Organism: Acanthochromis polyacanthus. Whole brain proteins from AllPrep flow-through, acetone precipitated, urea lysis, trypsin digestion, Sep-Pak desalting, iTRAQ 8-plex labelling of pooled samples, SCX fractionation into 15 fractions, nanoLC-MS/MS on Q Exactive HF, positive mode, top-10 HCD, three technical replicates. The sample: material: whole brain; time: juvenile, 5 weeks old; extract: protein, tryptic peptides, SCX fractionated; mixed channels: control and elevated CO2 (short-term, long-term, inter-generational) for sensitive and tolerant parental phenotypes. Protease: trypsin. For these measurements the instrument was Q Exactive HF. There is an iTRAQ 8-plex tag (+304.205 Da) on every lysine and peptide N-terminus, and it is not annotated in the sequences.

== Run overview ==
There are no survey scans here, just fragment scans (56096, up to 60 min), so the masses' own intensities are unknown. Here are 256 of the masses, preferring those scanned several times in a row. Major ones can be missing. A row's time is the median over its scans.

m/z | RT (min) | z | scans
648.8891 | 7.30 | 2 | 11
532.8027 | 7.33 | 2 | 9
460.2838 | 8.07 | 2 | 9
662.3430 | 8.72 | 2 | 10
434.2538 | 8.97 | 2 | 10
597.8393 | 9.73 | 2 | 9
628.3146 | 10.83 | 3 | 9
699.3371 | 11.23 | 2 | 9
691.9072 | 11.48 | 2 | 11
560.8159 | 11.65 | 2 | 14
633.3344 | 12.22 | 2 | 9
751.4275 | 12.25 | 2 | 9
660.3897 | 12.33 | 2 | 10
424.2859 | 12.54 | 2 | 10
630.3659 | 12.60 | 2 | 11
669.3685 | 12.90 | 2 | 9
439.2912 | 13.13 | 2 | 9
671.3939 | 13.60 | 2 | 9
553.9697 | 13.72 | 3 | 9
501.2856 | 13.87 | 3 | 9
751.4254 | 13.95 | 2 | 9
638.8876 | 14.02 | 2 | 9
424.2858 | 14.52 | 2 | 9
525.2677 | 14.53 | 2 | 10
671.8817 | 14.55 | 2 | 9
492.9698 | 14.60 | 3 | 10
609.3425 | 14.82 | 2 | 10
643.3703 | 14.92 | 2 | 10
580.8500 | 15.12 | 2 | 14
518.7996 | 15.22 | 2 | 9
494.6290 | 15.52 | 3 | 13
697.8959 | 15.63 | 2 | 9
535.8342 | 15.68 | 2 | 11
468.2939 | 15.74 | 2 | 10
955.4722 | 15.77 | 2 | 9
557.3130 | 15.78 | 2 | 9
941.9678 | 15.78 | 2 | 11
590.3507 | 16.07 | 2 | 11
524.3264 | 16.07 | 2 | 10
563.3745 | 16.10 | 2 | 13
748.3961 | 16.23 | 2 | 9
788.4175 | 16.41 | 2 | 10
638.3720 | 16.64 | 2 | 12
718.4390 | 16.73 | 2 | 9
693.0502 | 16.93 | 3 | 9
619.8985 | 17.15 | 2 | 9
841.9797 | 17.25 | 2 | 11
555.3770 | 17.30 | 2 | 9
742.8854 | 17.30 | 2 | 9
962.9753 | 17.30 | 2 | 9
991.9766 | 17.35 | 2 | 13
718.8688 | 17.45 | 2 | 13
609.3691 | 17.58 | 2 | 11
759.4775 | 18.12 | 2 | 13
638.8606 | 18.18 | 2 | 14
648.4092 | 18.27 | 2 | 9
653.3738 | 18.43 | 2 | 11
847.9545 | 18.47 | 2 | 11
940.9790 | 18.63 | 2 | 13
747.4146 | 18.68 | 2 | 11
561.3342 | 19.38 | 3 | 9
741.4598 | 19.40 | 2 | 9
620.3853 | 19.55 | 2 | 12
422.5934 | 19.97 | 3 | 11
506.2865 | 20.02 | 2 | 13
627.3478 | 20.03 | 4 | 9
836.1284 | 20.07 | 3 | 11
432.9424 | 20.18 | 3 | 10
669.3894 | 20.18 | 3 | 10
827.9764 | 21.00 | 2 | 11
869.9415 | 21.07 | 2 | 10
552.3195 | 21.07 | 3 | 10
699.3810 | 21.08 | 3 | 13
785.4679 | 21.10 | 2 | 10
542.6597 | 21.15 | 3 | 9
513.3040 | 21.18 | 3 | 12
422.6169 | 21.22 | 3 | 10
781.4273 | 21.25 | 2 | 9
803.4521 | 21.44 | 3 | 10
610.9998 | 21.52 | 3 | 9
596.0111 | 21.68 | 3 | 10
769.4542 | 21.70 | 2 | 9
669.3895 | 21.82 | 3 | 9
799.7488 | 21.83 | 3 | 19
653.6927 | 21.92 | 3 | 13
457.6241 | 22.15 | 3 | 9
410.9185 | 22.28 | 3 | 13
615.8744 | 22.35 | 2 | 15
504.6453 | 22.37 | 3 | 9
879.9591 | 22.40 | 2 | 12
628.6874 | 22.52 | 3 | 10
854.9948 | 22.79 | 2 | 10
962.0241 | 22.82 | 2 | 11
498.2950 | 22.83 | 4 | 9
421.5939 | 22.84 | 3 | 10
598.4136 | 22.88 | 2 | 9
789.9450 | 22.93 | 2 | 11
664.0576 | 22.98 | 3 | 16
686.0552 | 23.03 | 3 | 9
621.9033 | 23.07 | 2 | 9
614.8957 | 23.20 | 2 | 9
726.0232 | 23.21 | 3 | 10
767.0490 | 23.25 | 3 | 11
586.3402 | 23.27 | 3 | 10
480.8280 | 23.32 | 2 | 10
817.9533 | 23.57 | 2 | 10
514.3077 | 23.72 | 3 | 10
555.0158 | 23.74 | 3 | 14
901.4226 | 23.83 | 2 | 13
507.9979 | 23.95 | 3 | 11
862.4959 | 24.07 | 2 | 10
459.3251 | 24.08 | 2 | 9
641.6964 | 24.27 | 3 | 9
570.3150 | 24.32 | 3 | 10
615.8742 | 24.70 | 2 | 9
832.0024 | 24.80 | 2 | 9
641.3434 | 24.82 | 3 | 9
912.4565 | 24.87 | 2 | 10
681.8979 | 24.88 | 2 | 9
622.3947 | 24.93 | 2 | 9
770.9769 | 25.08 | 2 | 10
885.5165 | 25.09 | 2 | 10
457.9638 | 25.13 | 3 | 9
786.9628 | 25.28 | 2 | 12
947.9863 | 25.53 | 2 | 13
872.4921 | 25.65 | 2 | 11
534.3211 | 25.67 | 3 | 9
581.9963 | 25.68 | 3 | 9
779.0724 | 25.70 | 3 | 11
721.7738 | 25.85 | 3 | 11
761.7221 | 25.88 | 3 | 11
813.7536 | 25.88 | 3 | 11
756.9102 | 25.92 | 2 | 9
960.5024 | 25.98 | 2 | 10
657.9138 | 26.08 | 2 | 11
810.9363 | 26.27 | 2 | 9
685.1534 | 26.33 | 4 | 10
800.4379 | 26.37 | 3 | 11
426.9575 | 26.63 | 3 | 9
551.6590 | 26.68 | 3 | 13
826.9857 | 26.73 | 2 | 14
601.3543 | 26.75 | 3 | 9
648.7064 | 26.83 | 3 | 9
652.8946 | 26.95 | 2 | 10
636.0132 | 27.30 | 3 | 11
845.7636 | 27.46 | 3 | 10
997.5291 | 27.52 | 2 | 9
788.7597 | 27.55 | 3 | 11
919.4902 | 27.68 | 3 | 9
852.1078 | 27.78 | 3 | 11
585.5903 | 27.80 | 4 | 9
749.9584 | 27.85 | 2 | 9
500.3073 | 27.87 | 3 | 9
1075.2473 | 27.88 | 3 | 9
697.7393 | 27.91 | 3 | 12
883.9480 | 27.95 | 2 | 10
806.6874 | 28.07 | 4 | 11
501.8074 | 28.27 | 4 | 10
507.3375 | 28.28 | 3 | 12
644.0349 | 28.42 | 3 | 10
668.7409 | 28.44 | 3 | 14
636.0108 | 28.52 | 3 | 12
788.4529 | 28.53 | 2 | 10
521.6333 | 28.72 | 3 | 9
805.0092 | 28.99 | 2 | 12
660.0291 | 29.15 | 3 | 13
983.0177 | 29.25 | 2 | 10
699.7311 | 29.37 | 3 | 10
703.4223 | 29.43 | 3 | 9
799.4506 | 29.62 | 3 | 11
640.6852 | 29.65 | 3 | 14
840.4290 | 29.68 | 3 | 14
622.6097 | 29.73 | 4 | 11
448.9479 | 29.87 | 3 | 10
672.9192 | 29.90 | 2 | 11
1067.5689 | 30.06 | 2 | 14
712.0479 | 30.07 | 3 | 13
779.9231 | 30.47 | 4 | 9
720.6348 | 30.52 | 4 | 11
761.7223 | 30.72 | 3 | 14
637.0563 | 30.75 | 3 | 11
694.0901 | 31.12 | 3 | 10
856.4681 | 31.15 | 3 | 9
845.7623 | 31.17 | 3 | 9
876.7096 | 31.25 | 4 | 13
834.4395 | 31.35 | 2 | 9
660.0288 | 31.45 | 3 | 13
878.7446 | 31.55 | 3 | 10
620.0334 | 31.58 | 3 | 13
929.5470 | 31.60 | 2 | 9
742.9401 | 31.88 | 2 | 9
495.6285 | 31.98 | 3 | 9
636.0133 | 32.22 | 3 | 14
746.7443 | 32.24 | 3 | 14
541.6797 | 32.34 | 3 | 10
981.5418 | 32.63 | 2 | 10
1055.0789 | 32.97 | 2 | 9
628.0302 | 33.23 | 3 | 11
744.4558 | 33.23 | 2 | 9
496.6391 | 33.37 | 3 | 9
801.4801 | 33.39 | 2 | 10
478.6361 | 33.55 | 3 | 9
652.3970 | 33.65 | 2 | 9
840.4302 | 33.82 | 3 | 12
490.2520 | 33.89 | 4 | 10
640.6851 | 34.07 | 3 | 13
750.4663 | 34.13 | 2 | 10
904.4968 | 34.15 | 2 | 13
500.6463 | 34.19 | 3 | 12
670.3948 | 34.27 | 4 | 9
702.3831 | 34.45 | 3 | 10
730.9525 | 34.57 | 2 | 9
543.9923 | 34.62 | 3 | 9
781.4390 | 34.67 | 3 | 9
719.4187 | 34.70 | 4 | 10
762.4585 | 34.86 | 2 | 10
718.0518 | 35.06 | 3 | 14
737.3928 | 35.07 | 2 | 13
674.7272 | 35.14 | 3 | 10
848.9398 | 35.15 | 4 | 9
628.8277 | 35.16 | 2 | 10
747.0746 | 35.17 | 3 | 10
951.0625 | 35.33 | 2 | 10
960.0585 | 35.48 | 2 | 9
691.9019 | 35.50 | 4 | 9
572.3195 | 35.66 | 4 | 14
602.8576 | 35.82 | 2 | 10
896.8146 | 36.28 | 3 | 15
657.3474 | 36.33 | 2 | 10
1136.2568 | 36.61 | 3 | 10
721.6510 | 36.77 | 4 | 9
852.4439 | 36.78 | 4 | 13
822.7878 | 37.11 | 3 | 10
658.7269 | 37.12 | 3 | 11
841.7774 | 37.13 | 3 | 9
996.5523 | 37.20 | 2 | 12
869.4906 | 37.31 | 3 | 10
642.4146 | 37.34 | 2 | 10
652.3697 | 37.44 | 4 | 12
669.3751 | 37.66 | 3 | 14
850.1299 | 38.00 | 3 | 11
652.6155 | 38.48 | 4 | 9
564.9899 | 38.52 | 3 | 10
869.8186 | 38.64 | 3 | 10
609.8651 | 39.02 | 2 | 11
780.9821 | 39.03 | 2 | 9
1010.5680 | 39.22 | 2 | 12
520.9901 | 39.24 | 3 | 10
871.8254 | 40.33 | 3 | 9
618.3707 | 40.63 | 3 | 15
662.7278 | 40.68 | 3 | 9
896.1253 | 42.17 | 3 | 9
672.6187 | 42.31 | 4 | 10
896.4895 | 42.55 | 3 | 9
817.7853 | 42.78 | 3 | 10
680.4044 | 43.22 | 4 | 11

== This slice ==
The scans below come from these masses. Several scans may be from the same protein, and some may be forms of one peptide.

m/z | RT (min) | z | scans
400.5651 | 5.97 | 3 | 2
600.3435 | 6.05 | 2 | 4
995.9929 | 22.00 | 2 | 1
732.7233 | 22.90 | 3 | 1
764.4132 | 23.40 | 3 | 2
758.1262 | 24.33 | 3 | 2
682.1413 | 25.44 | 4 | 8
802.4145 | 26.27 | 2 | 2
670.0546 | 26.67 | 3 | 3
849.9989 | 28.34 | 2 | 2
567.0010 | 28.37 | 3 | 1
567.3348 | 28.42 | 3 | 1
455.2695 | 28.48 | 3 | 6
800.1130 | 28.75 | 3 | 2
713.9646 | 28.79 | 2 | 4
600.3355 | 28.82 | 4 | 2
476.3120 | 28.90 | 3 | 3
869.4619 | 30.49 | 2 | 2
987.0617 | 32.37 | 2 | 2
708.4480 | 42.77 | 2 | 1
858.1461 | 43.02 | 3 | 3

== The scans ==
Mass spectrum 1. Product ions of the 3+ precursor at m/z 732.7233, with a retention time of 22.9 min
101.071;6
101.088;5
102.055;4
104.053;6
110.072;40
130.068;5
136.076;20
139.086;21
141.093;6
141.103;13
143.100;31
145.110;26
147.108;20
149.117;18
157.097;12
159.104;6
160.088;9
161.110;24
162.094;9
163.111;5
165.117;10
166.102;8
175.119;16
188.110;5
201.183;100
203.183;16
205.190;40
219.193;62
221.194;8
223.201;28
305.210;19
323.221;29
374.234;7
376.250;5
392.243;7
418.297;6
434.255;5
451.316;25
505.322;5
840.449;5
Fragment assignments:
  451.316 y1
  392.243 b1
  505.322 b2
  840.449 b5
  102.055 imm(E)
  136.076 imm(Y)
Putative peptide: SIYGDRFPDENFK
Conf.: 90%
Lower-ranked matches: none

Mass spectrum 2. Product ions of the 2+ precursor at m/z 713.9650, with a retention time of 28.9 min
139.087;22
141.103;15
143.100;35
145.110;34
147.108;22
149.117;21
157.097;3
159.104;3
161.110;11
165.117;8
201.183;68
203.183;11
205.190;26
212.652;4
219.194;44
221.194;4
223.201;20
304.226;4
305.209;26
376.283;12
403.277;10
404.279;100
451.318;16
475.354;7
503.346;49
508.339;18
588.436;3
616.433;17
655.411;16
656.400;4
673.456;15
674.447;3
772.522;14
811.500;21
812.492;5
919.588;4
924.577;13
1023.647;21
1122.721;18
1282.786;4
Fragment assignments:
  451.318 y1
  508.339 y2
  655.411 y3
  811.500 y5
  924.577 y6
  1023.647 y7
  404.279 b1
  503.346 b2
  616.433 b3
  673.456 b4
  772.522 b5
  919.588 b6
  376.283 a1
  475.354 a2
  588.436 a3
  157.097 int GV
Putative peptide: VVIGVFGK
Conf.: 99%
Lower-ranked matches: none

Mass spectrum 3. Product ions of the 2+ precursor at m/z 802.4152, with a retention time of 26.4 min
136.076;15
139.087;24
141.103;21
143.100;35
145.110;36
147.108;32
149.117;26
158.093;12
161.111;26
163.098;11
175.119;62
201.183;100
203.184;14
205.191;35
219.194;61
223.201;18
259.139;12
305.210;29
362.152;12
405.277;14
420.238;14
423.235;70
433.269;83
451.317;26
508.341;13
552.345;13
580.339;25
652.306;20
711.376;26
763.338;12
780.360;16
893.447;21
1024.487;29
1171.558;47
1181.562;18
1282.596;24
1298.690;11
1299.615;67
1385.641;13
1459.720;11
Fragment assignments:
  175.119 y1
  423.235 y3
  652.306 y6
  780.360 y7
  893.447 y8
  1024.487 y9
  1171.558 y10
  433.269 b1
  580.339 b2
  711.376 b3
  158.093 y1-17
  259.139 y2-17
  763.338 y7-17
  405.277 a1
  552.345 a2
  305.210 intact tag
Putative peptide: QFMIQGGDFTR
Conf.: 99%
Lower-ranked matches: none

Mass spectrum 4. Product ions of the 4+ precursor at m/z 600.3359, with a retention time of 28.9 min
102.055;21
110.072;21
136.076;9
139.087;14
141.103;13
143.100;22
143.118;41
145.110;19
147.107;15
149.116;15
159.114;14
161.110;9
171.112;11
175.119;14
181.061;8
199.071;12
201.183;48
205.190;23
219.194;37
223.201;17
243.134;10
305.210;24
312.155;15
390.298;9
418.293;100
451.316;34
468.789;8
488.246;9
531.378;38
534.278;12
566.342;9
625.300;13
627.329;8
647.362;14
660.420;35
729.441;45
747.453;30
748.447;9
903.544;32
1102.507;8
Fragment assignments:
  451.316 y1
  566.342 y2
  468.789 y5^2
  627.329 y8^2
  418.293 b1
  531.378 b2
  660.420 b3
  747.453 b4
  903.544 b6
  729.441 b4-18
  390.298 a1
  143.118 int GI-28
  171.112 int GI
  243.134 int LE
  102.055 imm(E)
  305.210 intact tag
Putative peptide: ILESVGIESDDTRLDK
Conf.: 99%
Lower-ranked matches: none

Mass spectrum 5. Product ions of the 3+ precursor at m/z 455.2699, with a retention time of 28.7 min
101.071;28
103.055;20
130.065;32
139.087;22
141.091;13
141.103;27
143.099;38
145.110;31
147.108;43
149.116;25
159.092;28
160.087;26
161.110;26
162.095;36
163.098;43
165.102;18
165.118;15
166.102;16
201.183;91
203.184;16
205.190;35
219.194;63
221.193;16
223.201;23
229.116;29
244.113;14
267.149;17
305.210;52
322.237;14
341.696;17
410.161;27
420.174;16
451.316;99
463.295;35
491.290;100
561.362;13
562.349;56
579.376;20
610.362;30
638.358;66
Fragment assignments: nothing assigned
Putative peptide: unassigned

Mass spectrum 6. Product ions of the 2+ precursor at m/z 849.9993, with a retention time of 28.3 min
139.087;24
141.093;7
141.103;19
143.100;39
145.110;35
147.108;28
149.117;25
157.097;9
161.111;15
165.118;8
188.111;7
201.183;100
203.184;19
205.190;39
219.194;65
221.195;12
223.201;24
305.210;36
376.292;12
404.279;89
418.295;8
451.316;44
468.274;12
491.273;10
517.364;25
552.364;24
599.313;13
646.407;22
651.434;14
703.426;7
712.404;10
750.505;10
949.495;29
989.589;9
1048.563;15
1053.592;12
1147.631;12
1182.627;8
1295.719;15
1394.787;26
Fragment assignments:
  451.316 y1
  552.364 y2
  651.434 y3
  750.505 y4
  1053.592 y7
  1182.627 y8
  1295.719 y9
  404.279 b1
  517.364 b2
  646.407 b3
  703.426 b4
  949.495 b6
  1048.563 b7
  1147.631 b8
  305.210 intact tag
Putative peptide: VLEGMDVVTK
Conf.: 99%
Lower-ranked matches: none

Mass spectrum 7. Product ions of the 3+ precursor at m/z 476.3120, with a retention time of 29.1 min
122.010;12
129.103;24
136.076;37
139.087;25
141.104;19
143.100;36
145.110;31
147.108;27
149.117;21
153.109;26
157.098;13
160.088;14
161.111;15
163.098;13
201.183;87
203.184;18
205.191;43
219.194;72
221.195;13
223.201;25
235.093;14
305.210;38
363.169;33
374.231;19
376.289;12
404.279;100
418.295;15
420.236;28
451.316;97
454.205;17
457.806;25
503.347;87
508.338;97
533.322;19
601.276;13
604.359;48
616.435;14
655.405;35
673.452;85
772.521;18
The same neutral mass as scan 2, in a different charge state and at about the same time. The peaks in common include scan 2's b1, b2, b3, b4, b5, y1, y2 and y3.
Fragment assignments:
  451.316 y1
  508.338 y2
  655.405 y3
  404.279 b1
  503.347 b2
  616.435 b3
  673.452 b4
  772.521 b5
  305.210 intact tag
Putative peptide: VVIGVFGK
Conf.: 99%
Lower-ranked matches: none

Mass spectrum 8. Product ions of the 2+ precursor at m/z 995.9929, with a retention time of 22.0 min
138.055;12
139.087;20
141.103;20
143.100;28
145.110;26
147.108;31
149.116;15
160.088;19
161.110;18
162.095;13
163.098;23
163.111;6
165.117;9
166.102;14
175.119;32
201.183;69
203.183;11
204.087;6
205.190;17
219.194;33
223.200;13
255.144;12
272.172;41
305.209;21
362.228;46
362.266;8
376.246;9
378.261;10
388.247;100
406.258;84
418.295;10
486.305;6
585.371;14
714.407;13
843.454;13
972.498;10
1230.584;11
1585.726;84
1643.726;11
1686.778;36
Fragment assignments:
  175.119 y1
  272.172 y2
  486.305 y4
  585.371 y5
  714.407 y6
  843.454 y7
  972.498 y8
  1230.584 y10
  1585.726 y13
  406.258 b1
  255.144 y2-17
  378.261 a1
Putative peptide: TPEEEEEEEVTIPR
Conf.: 99%
Lower-ranked matches: none

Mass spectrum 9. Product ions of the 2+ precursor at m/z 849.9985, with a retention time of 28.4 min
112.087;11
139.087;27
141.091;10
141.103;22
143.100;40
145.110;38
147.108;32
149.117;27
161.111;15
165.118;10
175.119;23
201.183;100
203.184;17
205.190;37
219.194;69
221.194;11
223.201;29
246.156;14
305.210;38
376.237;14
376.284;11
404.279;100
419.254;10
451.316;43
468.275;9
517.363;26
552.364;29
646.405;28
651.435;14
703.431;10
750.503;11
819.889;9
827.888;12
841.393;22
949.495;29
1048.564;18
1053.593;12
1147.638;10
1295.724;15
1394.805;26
Same precursor as scan 6 and at about the same time. Shared peaks include that scan's b7, b8, y1, y2, y3, y4, y7 and y9.
Fragment assignments:
  451.316 y1
  552.364 y2
  651.435 y3
  750.503 y4
  1053.593 y7
  1295.724 y9
  404.279 b1
  517.363 b2
  646.405 b3
  703.431 b4
  949.495 b6
  1048.564 b7
  1147.638 b8
  376.284 a1
  305.210 intact tag
Putative peptide: VLEGMDVVTK
Conf.: 99%
Lower-ranked matches: none

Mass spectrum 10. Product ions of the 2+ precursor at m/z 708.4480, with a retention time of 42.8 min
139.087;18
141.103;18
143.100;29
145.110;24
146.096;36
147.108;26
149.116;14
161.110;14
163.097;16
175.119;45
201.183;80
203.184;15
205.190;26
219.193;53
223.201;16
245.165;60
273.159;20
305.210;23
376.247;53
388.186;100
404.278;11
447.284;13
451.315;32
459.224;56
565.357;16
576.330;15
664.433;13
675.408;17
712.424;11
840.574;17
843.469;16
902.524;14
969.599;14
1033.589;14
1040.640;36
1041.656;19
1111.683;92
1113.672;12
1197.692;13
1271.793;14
Fragment assignments:
  175.119 y1
  840.574 y7
  969.599 y8
  1040.640 y9
  376.247 b1
  447.284 b2
  576.330 b3
  675.408 b4
  902.524 b6
  1111.683 b8-17
  305.210 intact tag
Putative peptide: AAEVLNLLLR
Conf.: 99%
Lower-ranked matches: none

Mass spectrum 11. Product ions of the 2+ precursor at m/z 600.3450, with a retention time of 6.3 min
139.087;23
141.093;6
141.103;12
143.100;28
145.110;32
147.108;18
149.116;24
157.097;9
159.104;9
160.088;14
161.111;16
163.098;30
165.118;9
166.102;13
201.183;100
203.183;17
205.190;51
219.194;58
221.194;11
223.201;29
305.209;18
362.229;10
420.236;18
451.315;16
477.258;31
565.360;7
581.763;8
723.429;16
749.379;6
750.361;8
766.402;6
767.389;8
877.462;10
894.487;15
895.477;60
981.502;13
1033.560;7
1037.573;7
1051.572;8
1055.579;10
Fragment assignments:
  451.315 y1
  565.360 y3
  723.429 y5
  362.229 b1
  477.258 b2
  749.379 b6
  305.209 intact tag
Putative peptide: GDGTGGK
Conf.: 90%
Lower-ranked matches: none

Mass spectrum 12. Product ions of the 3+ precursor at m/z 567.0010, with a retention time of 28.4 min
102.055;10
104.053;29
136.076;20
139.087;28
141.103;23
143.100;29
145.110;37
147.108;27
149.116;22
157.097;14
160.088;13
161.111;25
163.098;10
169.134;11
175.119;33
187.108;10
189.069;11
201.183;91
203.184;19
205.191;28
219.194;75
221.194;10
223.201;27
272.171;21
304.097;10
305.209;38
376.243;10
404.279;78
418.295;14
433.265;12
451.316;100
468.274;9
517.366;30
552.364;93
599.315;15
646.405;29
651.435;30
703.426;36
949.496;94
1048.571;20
Same neutral mass as scan 9, in a different charge state and at about the same time. The peaks in common include that scan's b2, b3, b4, b6, b7, y1, y2 and y3.
Fragment assignments:
  451.316 y1
  552.364 y2
  651.435 y3
  433.265 y5^2
  404.279 b1
  517.366 b2
  646.405 b3
  703.426 b4
  949.496 b6
  1048.571 b7
  189.069 int GM
  304.097 int GMD
  102.055 imm(E)
  104.053 imm(M)
  305.209 intact tag
Putative peptide: VLEGMDVVTK
Conf.: 99%
Lower-ranked matches: none

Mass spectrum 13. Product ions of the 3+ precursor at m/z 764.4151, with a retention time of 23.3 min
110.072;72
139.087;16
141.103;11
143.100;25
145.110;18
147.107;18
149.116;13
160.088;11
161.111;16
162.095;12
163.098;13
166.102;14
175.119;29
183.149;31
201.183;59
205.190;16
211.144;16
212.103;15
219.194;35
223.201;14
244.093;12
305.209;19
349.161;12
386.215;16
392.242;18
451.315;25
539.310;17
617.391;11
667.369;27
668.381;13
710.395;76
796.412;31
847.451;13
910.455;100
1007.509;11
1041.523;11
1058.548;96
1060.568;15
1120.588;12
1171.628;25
Fragment assignments:
  175.119 y1
  386.215 y3
  710.395 y6
  847.451 y7
  1058.548 y9
  1171.628 y10
  392.242 b1
  539.310 b2
  667.369 b3
  796.412 b4
  910.455 b5
  1007.509 b6
  1120.588 b7
  1041.523 y9-17
  183.149 int PI-28
  211.144 int PI
  212.103 int NP
  244.093 int EN
  349.161 int PNH
  110.072 imm(H)
  305.209 intact tag
Putative peptide: SFQENPILPNHPNLPNR
Conf.: 90%
Lower-ranked matches: none

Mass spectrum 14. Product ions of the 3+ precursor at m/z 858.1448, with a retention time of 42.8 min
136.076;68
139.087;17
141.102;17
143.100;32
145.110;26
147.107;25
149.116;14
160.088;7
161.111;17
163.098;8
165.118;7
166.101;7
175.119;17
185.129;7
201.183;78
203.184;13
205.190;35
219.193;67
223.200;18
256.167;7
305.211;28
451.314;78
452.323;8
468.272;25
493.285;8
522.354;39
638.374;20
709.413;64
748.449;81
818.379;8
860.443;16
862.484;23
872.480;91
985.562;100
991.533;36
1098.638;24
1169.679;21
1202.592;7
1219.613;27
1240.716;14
Fragment assignments:
  451.314 y1
  522.354 y2
  748.449 y4
  862.484 y5
  991.533 y6
  1219.613 y9
  468.272 b1
  638.374 b3
  709.413 b4
  872.480 b5
  985.562 b6
  1098.638 b7
  1169.679 b8
  1240.716 b9
  1202.592 y9-17
  185.129 int LA
  136.076 imm(Y)
  305.211 intact tag
Putative peptide: YVAAYLLAALGGNENPEAK
Conf.: 99%
Lower-ranked matches: none

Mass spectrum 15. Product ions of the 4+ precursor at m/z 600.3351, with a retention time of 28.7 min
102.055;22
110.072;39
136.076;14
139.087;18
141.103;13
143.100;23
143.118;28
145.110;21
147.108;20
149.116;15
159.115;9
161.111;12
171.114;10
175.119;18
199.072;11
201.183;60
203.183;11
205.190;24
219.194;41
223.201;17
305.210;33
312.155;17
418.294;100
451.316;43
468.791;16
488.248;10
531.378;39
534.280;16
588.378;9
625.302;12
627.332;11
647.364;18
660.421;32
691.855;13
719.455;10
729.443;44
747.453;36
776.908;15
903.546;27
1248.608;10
The same precursor as scan 4 and at about the same time. Recurring here: scan 4's b1, b2, b3, b4, b6, y1, y5^2 and y8^2.
Fragment assignments:
  451.316 y1
  468.791 y5^2
  627.332 y8^2
  691.855 y9^2
  776.908 y11^2
  418.294 b1
  531.378 b2
  660.421 b3
  747.453 b4
  903.546 b6
  729.443 b4-18
  719.455 a4
  143.118 int GI-28
  171.114 int GI
  102.055 imm(E)
  305.210 intact tag
Putative peptide: ILESVGIESDDTRLDK
Conf.: 99%
Lower-ranked matches: none

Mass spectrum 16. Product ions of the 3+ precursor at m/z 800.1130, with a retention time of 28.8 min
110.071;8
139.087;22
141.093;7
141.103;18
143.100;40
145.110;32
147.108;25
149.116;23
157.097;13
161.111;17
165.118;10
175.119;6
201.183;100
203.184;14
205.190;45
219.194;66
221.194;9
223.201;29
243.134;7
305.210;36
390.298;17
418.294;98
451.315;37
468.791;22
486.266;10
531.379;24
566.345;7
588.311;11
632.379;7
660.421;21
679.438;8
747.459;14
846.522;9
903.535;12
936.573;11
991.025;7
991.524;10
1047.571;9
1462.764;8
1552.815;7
The same neutral mass as scan 4, at another charge and at about the same time. Recurring here: that scan's b1, b2, b3, b4, b6, y1, y2 and y5^2.
Fragment assignments:
  451.315 y1
  566.345 y2
  679.438 y3
  936.573 y5
  468.791 y5^2
  1552.815 y11
  991.025 y15^2
  418.294 b1
  531.379 b2
  660.421 b3
  747.459 b4
  846.522 b5
  903.535 b6
  1462.764 b11
  390.298 a1
  486.266 int DTRL
  305.210 intact tag
  991.524 y15^2 M+1
Putative peptide: ILESVGIESDDTRLDK
Conf.: 99%
Lower-ranked matches: none

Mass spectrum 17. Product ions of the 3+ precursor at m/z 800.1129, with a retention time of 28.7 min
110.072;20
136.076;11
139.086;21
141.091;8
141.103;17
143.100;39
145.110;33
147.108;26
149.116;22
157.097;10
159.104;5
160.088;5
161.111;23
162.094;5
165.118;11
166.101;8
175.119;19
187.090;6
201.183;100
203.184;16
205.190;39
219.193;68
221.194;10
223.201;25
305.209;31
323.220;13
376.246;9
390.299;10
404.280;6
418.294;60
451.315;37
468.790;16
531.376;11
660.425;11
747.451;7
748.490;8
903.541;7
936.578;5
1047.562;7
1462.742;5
The same precursor as scan 16 and at about the same time. Shared peaks include scan 16's b2, b3, b4, b6, b11, y1, y5 and y5^2.
Fragment assignments:
  451.315 y1
  936.578 y5
  468.790 y5^2
  418.294 b1
  531.376 b2
  660.425 b3
  747.451 b4
  903.541 b6
  1462.742 b11
  390.299 a1
  305.209 intact tag
Putative peptide: ILESVGIESDDTRLDK
Conf.: 90%
Lower-ranked matches: none

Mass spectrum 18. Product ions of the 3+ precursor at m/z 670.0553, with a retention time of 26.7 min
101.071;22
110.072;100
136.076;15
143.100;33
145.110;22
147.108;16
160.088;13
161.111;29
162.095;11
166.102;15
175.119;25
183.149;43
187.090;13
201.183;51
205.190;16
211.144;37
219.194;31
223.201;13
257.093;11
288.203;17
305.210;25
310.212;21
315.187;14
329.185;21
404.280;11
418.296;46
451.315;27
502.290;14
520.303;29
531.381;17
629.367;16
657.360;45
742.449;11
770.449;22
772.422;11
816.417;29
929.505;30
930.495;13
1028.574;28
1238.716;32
Fragment assignments:
  175.119 y1
  288.203 y2
  816.417 y7
  929.505 y8
  1028.574 y9
  1238.716 y11
  520.303 b3
  657.360 b4
  329.185 b4^2
  770.449 b5
  502.290 b3-18
  629.367 a4
  742.449 a5
  310.212 int PIV
  101.071 imm(Q)
  110.072 imm(H)
  305.210 intact tag
Putative peptide: GGTHLPIVIAQEAELR
Conf.: 99%
Lower-ranked matches: none

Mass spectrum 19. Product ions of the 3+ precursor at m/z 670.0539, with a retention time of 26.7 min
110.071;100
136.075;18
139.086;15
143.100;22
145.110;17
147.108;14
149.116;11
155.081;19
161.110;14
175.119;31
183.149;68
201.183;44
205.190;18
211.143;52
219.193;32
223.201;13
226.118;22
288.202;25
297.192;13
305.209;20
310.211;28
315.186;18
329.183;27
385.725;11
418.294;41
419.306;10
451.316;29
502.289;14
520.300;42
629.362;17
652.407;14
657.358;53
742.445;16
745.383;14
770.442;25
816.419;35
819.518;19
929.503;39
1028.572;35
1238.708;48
Same precursor as scan 18 and at about the same time. The peaks in common include scan 18's b4^2, b5, y1, y2, y7, y8, y9 and y11.
Fragment assignments:
  175.119 y1
  288.202 y2
  745.383 y6
  816.419 y7
  929.503 y8
  1028.572 y9
  1238.708 y11
  520.300 b3
  657.358 b4
  329.183 b4^2
  770.442 b5
  385.725 b5^2
  502.289 b3-18
  629.362 a4
  742.445 a5
  183.149 int LP-28
  211.143 int LP
  310.211 int PIV
  110.071 imm(H)
  305.209 intact tag
Putative peptide: GGTHLPIVIAQEAELR
Conf.: 99%
Lower-ranked matches: none

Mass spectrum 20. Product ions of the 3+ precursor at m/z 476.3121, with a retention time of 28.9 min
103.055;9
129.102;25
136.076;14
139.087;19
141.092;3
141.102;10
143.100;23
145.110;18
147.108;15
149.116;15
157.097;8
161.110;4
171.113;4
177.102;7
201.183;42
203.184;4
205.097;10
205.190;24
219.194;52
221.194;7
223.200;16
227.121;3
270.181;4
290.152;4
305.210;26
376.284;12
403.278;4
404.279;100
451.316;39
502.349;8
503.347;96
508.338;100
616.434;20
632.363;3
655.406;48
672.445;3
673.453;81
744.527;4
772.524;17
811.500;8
Same precursor as scan 7 and at about the same time. The peaks in common include scan 7's b1, b2, b3, b4, b5, y1, y2 and y3.
Fragment assignments:
  451.316 y1
  508.338 y2
  655.406 y3
  811.500 y5
  404.279 b1
  503.347 b2
  616.434 b3
  673.453 b4
  772.524 b5
  376.284 a1
  744.527 a5
  129.102 int GV-28
  157.097 int GV
  171.113 int IG
  177.102 int FG-28
  205.097 int FG
  270.181 int VIG
  305.210 intact tag
Putative peptide: VVIGVFGK
Conf.: 99%
Lower-ranked matches: none

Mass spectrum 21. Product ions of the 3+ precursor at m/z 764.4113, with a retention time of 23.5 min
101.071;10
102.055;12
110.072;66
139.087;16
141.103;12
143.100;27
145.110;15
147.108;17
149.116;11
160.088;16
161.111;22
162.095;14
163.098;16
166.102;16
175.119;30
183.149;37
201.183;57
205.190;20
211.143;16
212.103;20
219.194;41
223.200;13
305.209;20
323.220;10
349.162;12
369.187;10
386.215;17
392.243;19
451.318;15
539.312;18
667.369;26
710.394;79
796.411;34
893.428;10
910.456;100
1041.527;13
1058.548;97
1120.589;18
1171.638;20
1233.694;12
Same precursor as scan 13 and at about the same time. Recurring here: that scan's b4, b5, b7, y1, y3, y6, y9 and y10.
Fragment assignments:
  175.119 y1
  386.215 y3
  710.394 y6
  1058.548 y9
  1171.638 y10
  392.243 b1
  539.312 b2
  667.369 b3
  796.411 b4
  910.456 b5
  1120.589 b7
  1233.694 b8
  369.187 y3-17
  1041.527 y9-17
  893.428 b5-17
  183.149 int PI-28
  211.143 int PI
  212.103 int NP
  349.162 int PNH
  101.071 imm(Q)
  102.055 imm(E)
  110.072 imm(H)
Putative peptide: SFQENPILPNHPNLPNR
Conf.: 99%
Lower-ranked matches: none

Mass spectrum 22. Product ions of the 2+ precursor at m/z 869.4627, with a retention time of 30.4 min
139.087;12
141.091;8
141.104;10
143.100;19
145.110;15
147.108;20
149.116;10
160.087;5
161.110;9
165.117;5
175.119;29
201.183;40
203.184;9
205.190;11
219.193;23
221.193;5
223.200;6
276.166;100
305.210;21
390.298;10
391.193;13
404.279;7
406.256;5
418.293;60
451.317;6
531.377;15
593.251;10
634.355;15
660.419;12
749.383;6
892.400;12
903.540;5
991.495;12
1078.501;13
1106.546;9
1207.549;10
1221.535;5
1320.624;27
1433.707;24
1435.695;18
Relative to scan 15, the neutral mass is about 660.40 Da lighter. Shared peaks include that scan's b1, b2, b3 and b6.
Fragment assignments:
  175.119 y1
  276.166 y2
  391.193 y3
  593.251 y5
  892.400 y8
  1078.501 y10
  1207.549 y11
  1320.624 y12
  418.293 b1
  531.377 b2
  660.419 b3
  903.540 b6
  390.298 a1
  305.210 intact tag
Putative peptide: ILESVGIESDDTR
Conf.: 99%
Lower-ranked matches: none

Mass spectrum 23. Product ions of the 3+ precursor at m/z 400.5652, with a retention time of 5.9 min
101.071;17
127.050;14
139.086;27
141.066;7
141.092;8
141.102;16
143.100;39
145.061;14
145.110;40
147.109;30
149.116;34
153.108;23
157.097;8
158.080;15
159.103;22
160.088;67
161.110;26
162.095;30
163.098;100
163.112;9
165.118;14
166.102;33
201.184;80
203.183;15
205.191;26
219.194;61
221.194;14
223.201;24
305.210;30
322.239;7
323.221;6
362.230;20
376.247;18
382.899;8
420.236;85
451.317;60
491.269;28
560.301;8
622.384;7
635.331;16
Fragment assignments:
  451.317 y1
  362.230 b1
  635.331 b4
  305.210 intact tag
Putative peptide: GDGTGGK
Conf.: 85%
Lower-ranked matches: none

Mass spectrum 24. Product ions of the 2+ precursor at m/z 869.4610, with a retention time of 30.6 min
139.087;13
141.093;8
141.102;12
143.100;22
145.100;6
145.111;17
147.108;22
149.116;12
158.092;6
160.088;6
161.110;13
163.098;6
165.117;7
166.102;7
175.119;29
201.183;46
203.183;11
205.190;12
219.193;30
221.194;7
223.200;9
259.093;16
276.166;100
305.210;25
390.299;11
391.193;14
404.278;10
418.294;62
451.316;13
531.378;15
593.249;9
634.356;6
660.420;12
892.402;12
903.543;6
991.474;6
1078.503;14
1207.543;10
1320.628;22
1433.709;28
Same precursor as scan 22 and at about the same time. The peaks in common include that scan's y1, y2, y3, y5, y8, y10, y11 and y12.
Fragment assignments:
  175.119 y1
  276.166 y2
  391.193 y3
  593.249 y5
  892.402 y8
  991.474 y9
  1078.503 y10
  1207.543 y11
  1320.628 y12
  418.294 b1
  531.378 b2
  660.420 b3
  903.543 b6
  158.092 y1-17
  390.299 a1
  305.210 intact tag
Putative peptide: ILESVGIESDDTR
Conf.: 99%
Lower-ranked matches: none

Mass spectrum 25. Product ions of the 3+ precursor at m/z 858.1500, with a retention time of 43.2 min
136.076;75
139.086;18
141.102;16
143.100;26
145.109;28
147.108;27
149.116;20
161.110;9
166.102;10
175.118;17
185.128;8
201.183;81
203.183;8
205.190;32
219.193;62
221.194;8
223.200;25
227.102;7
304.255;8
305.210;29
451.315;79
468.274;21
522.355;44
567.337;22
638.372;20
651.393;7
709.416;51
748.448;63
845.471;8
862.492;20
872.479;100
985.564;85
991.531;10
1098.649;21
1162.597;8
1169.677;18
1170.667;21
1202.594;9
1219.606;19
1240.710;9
Same precursor as scan 14 and at about the same time. Recurring here: that scan's b8, b9, y1, y2, y4, y5, y6 and y9.
Fragment assignments:
  451.315 y1
  522.355 y2
  651.393 y3
  748.448 y4
  862.492 y5
  991.531 y6
  1162.597 y8
  1219.606 y9
  468.274 b1
  567.337 b2
  638.372 b3
  709.416 b4
  872.479 b5
  985.564 b6
  1098.649 b7
  1169.677 b8
  1240.710 b9
  845.471 y5-17
  1202.594 y9-17
  185.128 int LA
  227.102 int PE
  136.076 imm(Y)
  305.210 intact tag
Putative peptide: YVAAYLLAALGGNENPEAK
Conf.: 90%
Lower-ranked matches: none

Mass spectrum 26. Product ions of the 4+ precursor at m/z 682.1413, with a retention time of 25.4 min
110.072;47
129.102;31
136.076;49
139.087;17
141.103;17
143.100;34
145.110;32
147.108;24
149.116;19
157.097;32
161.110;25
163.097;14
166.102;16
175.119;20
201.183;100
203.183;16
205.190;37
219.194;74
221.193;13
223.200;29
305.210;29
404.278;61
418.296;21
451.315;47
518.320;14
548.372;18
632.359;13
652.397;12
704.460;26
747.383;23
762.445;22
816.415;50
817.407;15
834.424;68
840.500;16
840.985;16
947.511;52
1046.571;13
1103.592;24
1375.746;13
Fragment assignments: nothing assigned
Putative peptide: unassigned

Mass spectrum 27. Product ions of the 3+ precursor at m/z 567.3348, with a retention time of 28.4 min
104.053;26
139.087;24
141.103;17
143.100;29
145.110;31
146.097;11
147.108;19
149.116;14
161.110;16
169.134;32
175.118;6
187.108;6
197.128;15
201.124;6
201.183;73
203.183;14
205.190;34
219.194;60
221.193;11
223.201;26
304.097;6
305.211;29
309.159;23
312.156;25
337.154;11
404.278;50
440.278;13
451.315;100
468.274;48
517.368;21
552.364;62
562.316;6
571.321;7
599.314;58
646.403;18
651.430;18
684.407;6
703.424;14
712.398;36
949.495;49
Fragment assignments:
  451.315 y1
  552.364 y2
  651.430 y3
  404.278 b1
  646.403 b3
  703.424 b4
  949.495 b6
  304.097 int GMD
  104.053 imm(M)
  305.211 intact tag
Putative peptide: VLEGMDVVTK with an M+1 precursor
Conf.: 99%
Lower-ranked matches: none

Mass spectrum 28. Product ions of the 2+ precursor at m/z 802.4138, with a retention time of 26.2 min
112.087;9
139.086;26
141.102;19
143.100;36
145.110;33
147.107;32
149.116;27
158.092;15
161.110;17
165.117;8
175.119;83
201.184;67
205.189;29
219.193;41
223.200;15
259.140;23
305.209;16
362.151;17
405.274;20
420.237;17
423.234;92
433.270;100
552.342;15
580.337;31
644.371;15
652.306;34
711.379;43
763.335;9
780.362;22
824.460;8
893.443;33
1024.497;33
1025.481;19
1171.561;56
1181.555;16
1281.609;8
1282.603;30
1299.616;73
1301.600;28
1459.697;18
Same precursor as scan 3 and at about the same time. Recurring here: scan 3's b3, y1, y3, y6, y7, y8, y9 and y10.
Fragment assignments:
  175.119 y1
  423.234 y3
  652.306 y6
  780.362 y7
  893.443 y8
  1024.497 y9
  1171.561 y10
  433.270 b1
  580.337 b2
  711.379 b3
  824.460 b4
  158.092 y1-17
  259.140 y2-17
  763.335 y7-17
  405.274 a1
  552.342 a2
  112.087 imm(R-17)
  305.209 intact tag
Putative peptide: QFMIQGGDFTR
Conf.: 99%
Lower-ranked matches: none

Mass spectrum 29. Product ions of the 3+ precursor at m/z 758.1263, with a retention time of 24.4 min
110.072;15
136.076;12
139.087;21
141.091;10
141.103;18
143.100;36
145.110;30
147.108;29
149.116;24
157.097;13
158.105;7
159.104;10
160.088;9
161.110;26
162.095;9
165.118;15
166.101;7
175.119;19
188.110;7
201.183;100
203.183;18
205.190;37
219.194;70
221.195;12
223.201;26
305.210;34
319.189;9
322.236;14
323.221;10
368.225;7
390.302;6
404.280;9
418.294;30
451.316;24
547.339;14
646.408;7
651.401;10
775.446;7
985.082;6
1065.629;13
Fragment assignments:
  651.401 y3
  1065.629 y7
  418.294 b1
  547.339 b2
  646.408 b3
  775.446 b4
  390.302 a1
  305.210 intact tag
Putative peptide: IEVEKPFAVAKE
Conf.: 90%
Lower-ranked matches: none

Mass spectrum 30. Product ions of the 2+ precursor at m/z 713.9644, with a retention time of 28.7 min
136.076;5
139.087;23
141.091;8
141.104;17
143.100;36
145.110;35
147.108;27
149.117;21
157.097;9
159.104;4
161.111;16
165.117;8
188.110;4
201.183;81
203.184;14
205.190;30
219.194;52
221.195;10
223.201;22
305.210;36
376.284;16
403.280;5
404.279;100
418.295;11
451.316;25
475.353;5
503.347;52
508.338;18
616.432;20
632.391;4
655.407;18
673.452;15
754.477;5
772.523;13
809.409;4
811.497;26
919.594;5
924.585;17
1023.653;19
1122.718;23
Same neutral mass as scan 7, in a different charge state and at about the same time. The peaks in common include scan 7's b1, b2, b3, b4, b5, y1, y2 and y3.
Fragment assignments:
  451.316 y1
  508.338 y2
  655.407 y3
  754.477 y4
  811.497 y5
  924.585 y6
  1023.653 y7
  404.279 b1
  503.347 b2
  616.432 b3
  673.452 b4
  772.523 b5
  919.594 b6
  376.284 a1
  475.353 a2
  157.097 int GV
  305.210 intact tag
Putative peptide: VVIGVFGK
Conf.: 99%
Lower-ranked matches: none

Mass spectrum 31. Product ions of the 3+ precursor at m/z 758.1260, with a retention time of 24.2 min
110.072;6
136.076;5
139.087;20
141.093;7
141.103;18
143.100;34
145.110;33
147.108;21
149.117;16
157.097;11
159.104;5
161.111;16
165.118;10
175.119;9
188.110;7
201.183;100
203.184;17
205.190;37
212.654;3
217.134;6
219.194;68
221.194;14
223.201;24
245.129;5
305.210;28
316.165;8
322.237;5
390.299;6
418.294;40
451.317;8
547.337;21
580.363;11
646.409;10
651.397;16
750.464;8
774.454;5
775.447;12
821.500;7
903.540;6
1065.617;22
Same precursor as scan 29 and at about the same time. Recurring here: scan 29's b1, b2, b3, b4, y3 and y7.
Fragment assignments:
  580.363 y2
  651.397 y3
  750.464 y4
  821.500 y5
  1065.617 y7
  418.294 b1
  547.337 b2
  646.409 b3
  775.447 b4
  390.299 a1
  316.165 int PFA
  305.210 intact tag
Putative peptide: IEVEKPFAVAKE
Conf.: 99%
Lower-ranked matches: none

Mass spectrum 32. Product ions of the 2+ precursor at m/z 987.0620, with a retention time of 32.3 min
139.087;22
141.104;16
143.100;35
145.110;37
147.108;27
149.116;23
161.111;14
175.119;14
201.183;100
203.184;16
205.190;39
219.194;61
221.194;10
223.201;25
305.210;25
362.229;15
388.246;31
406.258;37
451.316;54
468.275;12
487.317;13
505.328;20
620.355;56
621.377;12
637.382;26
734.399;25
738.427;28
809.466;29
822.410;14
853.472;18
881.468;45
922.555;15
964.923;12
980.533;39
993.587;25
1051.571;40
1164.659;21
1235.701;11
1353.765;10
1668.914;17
Fragment assignments:
  451.316 y1
  637.382 y3
  738.427 y4
  809.466 y5
  922.555 y6
  993.587 y7
  1353.765 y10
  406.258 b1
  505.328 b2
  620.355 b3
  734.399 b4
  881.468 b5
  980.533 b6
  1051.571 b7
  1164.659 b8
  1235.701 b9
  487.317 b2-18
  853.472 a5
  305.210 intact tag
Putative peptide: TVDNFVALATGEK
Conf.: 99%
Lower-ranked matches: none

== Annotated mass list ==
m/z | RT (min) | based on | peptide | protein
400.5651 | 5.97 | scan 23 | GDGTGGK | Peptidyl-prolyl cis-trans isomerase (A0A3Q1EUS0)
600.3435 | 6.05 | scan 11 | GDGTGGK | Peptidyl-prolyl cis-trans isomerase (A0A3Q1EUS0)
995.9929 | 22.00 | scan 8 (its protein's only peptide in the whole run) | TPEEEEEEEVTIPR | Lectin, mannose-binding 2-like b (A0A3Q1HY95) (rests on one peptide)
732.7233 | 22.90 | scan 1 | SIYGDRFPDENFK | Peptidyl-prolyl cis-trans isomerase (A0A3Q1EUS0)
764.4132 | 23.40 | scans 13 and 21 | SFQENPILPNHPNLPNR | Phospholipid phosphatase-related protein type 3 (A0A3Q1GEP4)
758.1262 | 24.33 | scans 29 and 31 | IEVEKPFAVAKE | Peptidyl-prolyl cis-trans isomerase (A0A3Q1EUS0)
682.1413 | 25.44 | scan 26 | no label | -
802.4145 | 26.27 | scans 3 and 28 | QFMIQGGDFTR | Peptidyl-prolyl cis-trans isomerase (A0A3Q1EUS0)
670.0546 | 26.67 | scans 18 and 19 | GGTHLPIVIAQEAELR | Phospholipid phosphatase-related protein type 3 (A0A3Q1GEP4)
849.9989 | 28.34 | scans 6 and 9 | VLEGMDVVTK | Peptidyl-prolyl cis-trans isomerase (A0A3Q1EUS0)
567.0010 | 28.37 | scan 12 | VLEGMDVVTK | Peptidyl-prolyl cis-trans isomerase (A0A3Q1EUS0)
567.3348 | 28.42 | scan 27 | VLEGMDVVTK with an M+1 precursor | Peptidyl-prolyl cis-trans isomerase (A0A3Q1EUS0)
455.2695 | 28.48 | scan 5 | no label | -
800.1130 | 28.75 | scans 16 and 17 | ILESVGIESDDTRLDK | Large ribosomal subunit protein P2 (A0A3Q1EBS5)
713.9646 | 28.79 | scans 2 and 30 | VVIGVFGK | Peptidyl-prolyl cis-trans isomerase (A0A3Q1EUS0)
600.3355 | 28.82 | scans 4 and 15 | ILESVGIESDDTRLDK | Large ribosomal subunit protein P2 (A0A3Q1EBS5)
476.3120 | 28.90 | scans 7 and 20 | VVIGVFGK | Peptidyl-prolyl cis-trans isomerase (A0A3Q1EUS0)
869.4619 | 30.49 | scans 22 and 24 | ILESVGIESDDTR | Large ribosomal subunit protein P2 (A0A3Q1EBS5)
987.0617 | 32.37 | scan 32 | TVDNFVALATGEK | Peptidyl-prolyl cis-trans isomerase (A0A3Q1EUS0)
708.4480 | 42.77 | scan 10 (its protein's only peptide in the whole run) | AAEVLNLLLR | Kinesin-like protein (A0A3Q1EZV0) (rests on one peptide)
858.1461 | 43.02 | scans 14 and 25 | YVAAYLLAALGGNENPEAK | Large ribosomal subunit protein P2 (A0A3Q1EBS5)

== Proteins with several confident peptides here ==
- Scans 1, 2, 3, 6, 7, 9, 11, 12, 20, 23, 27, 28, 29, 30, 31 and 32: 7 peptides of Peptidyl-prolyl cis-trans isomerase (A0A3Q1EUS0). These scans cover residues 60-67, 72-84, 99-129, 172-181 and 205-216 of its 216 residues.
- Scans 4, 14, 15, 16, 17, 22, 24 and 25: 3 peptides of Large ribosomal subunit protein P2 (A0A3Q1EBS5). These scans cover residues 3-21 and 26-41 of its 115 residues.
- Scans 13, 18, 19 and 21: 2 peptides of Phospholipid phosphatase-related protein type 3 (A0A3Q1GEP4). These scans cover residues 480-495 and 912-928 of its 964 residues.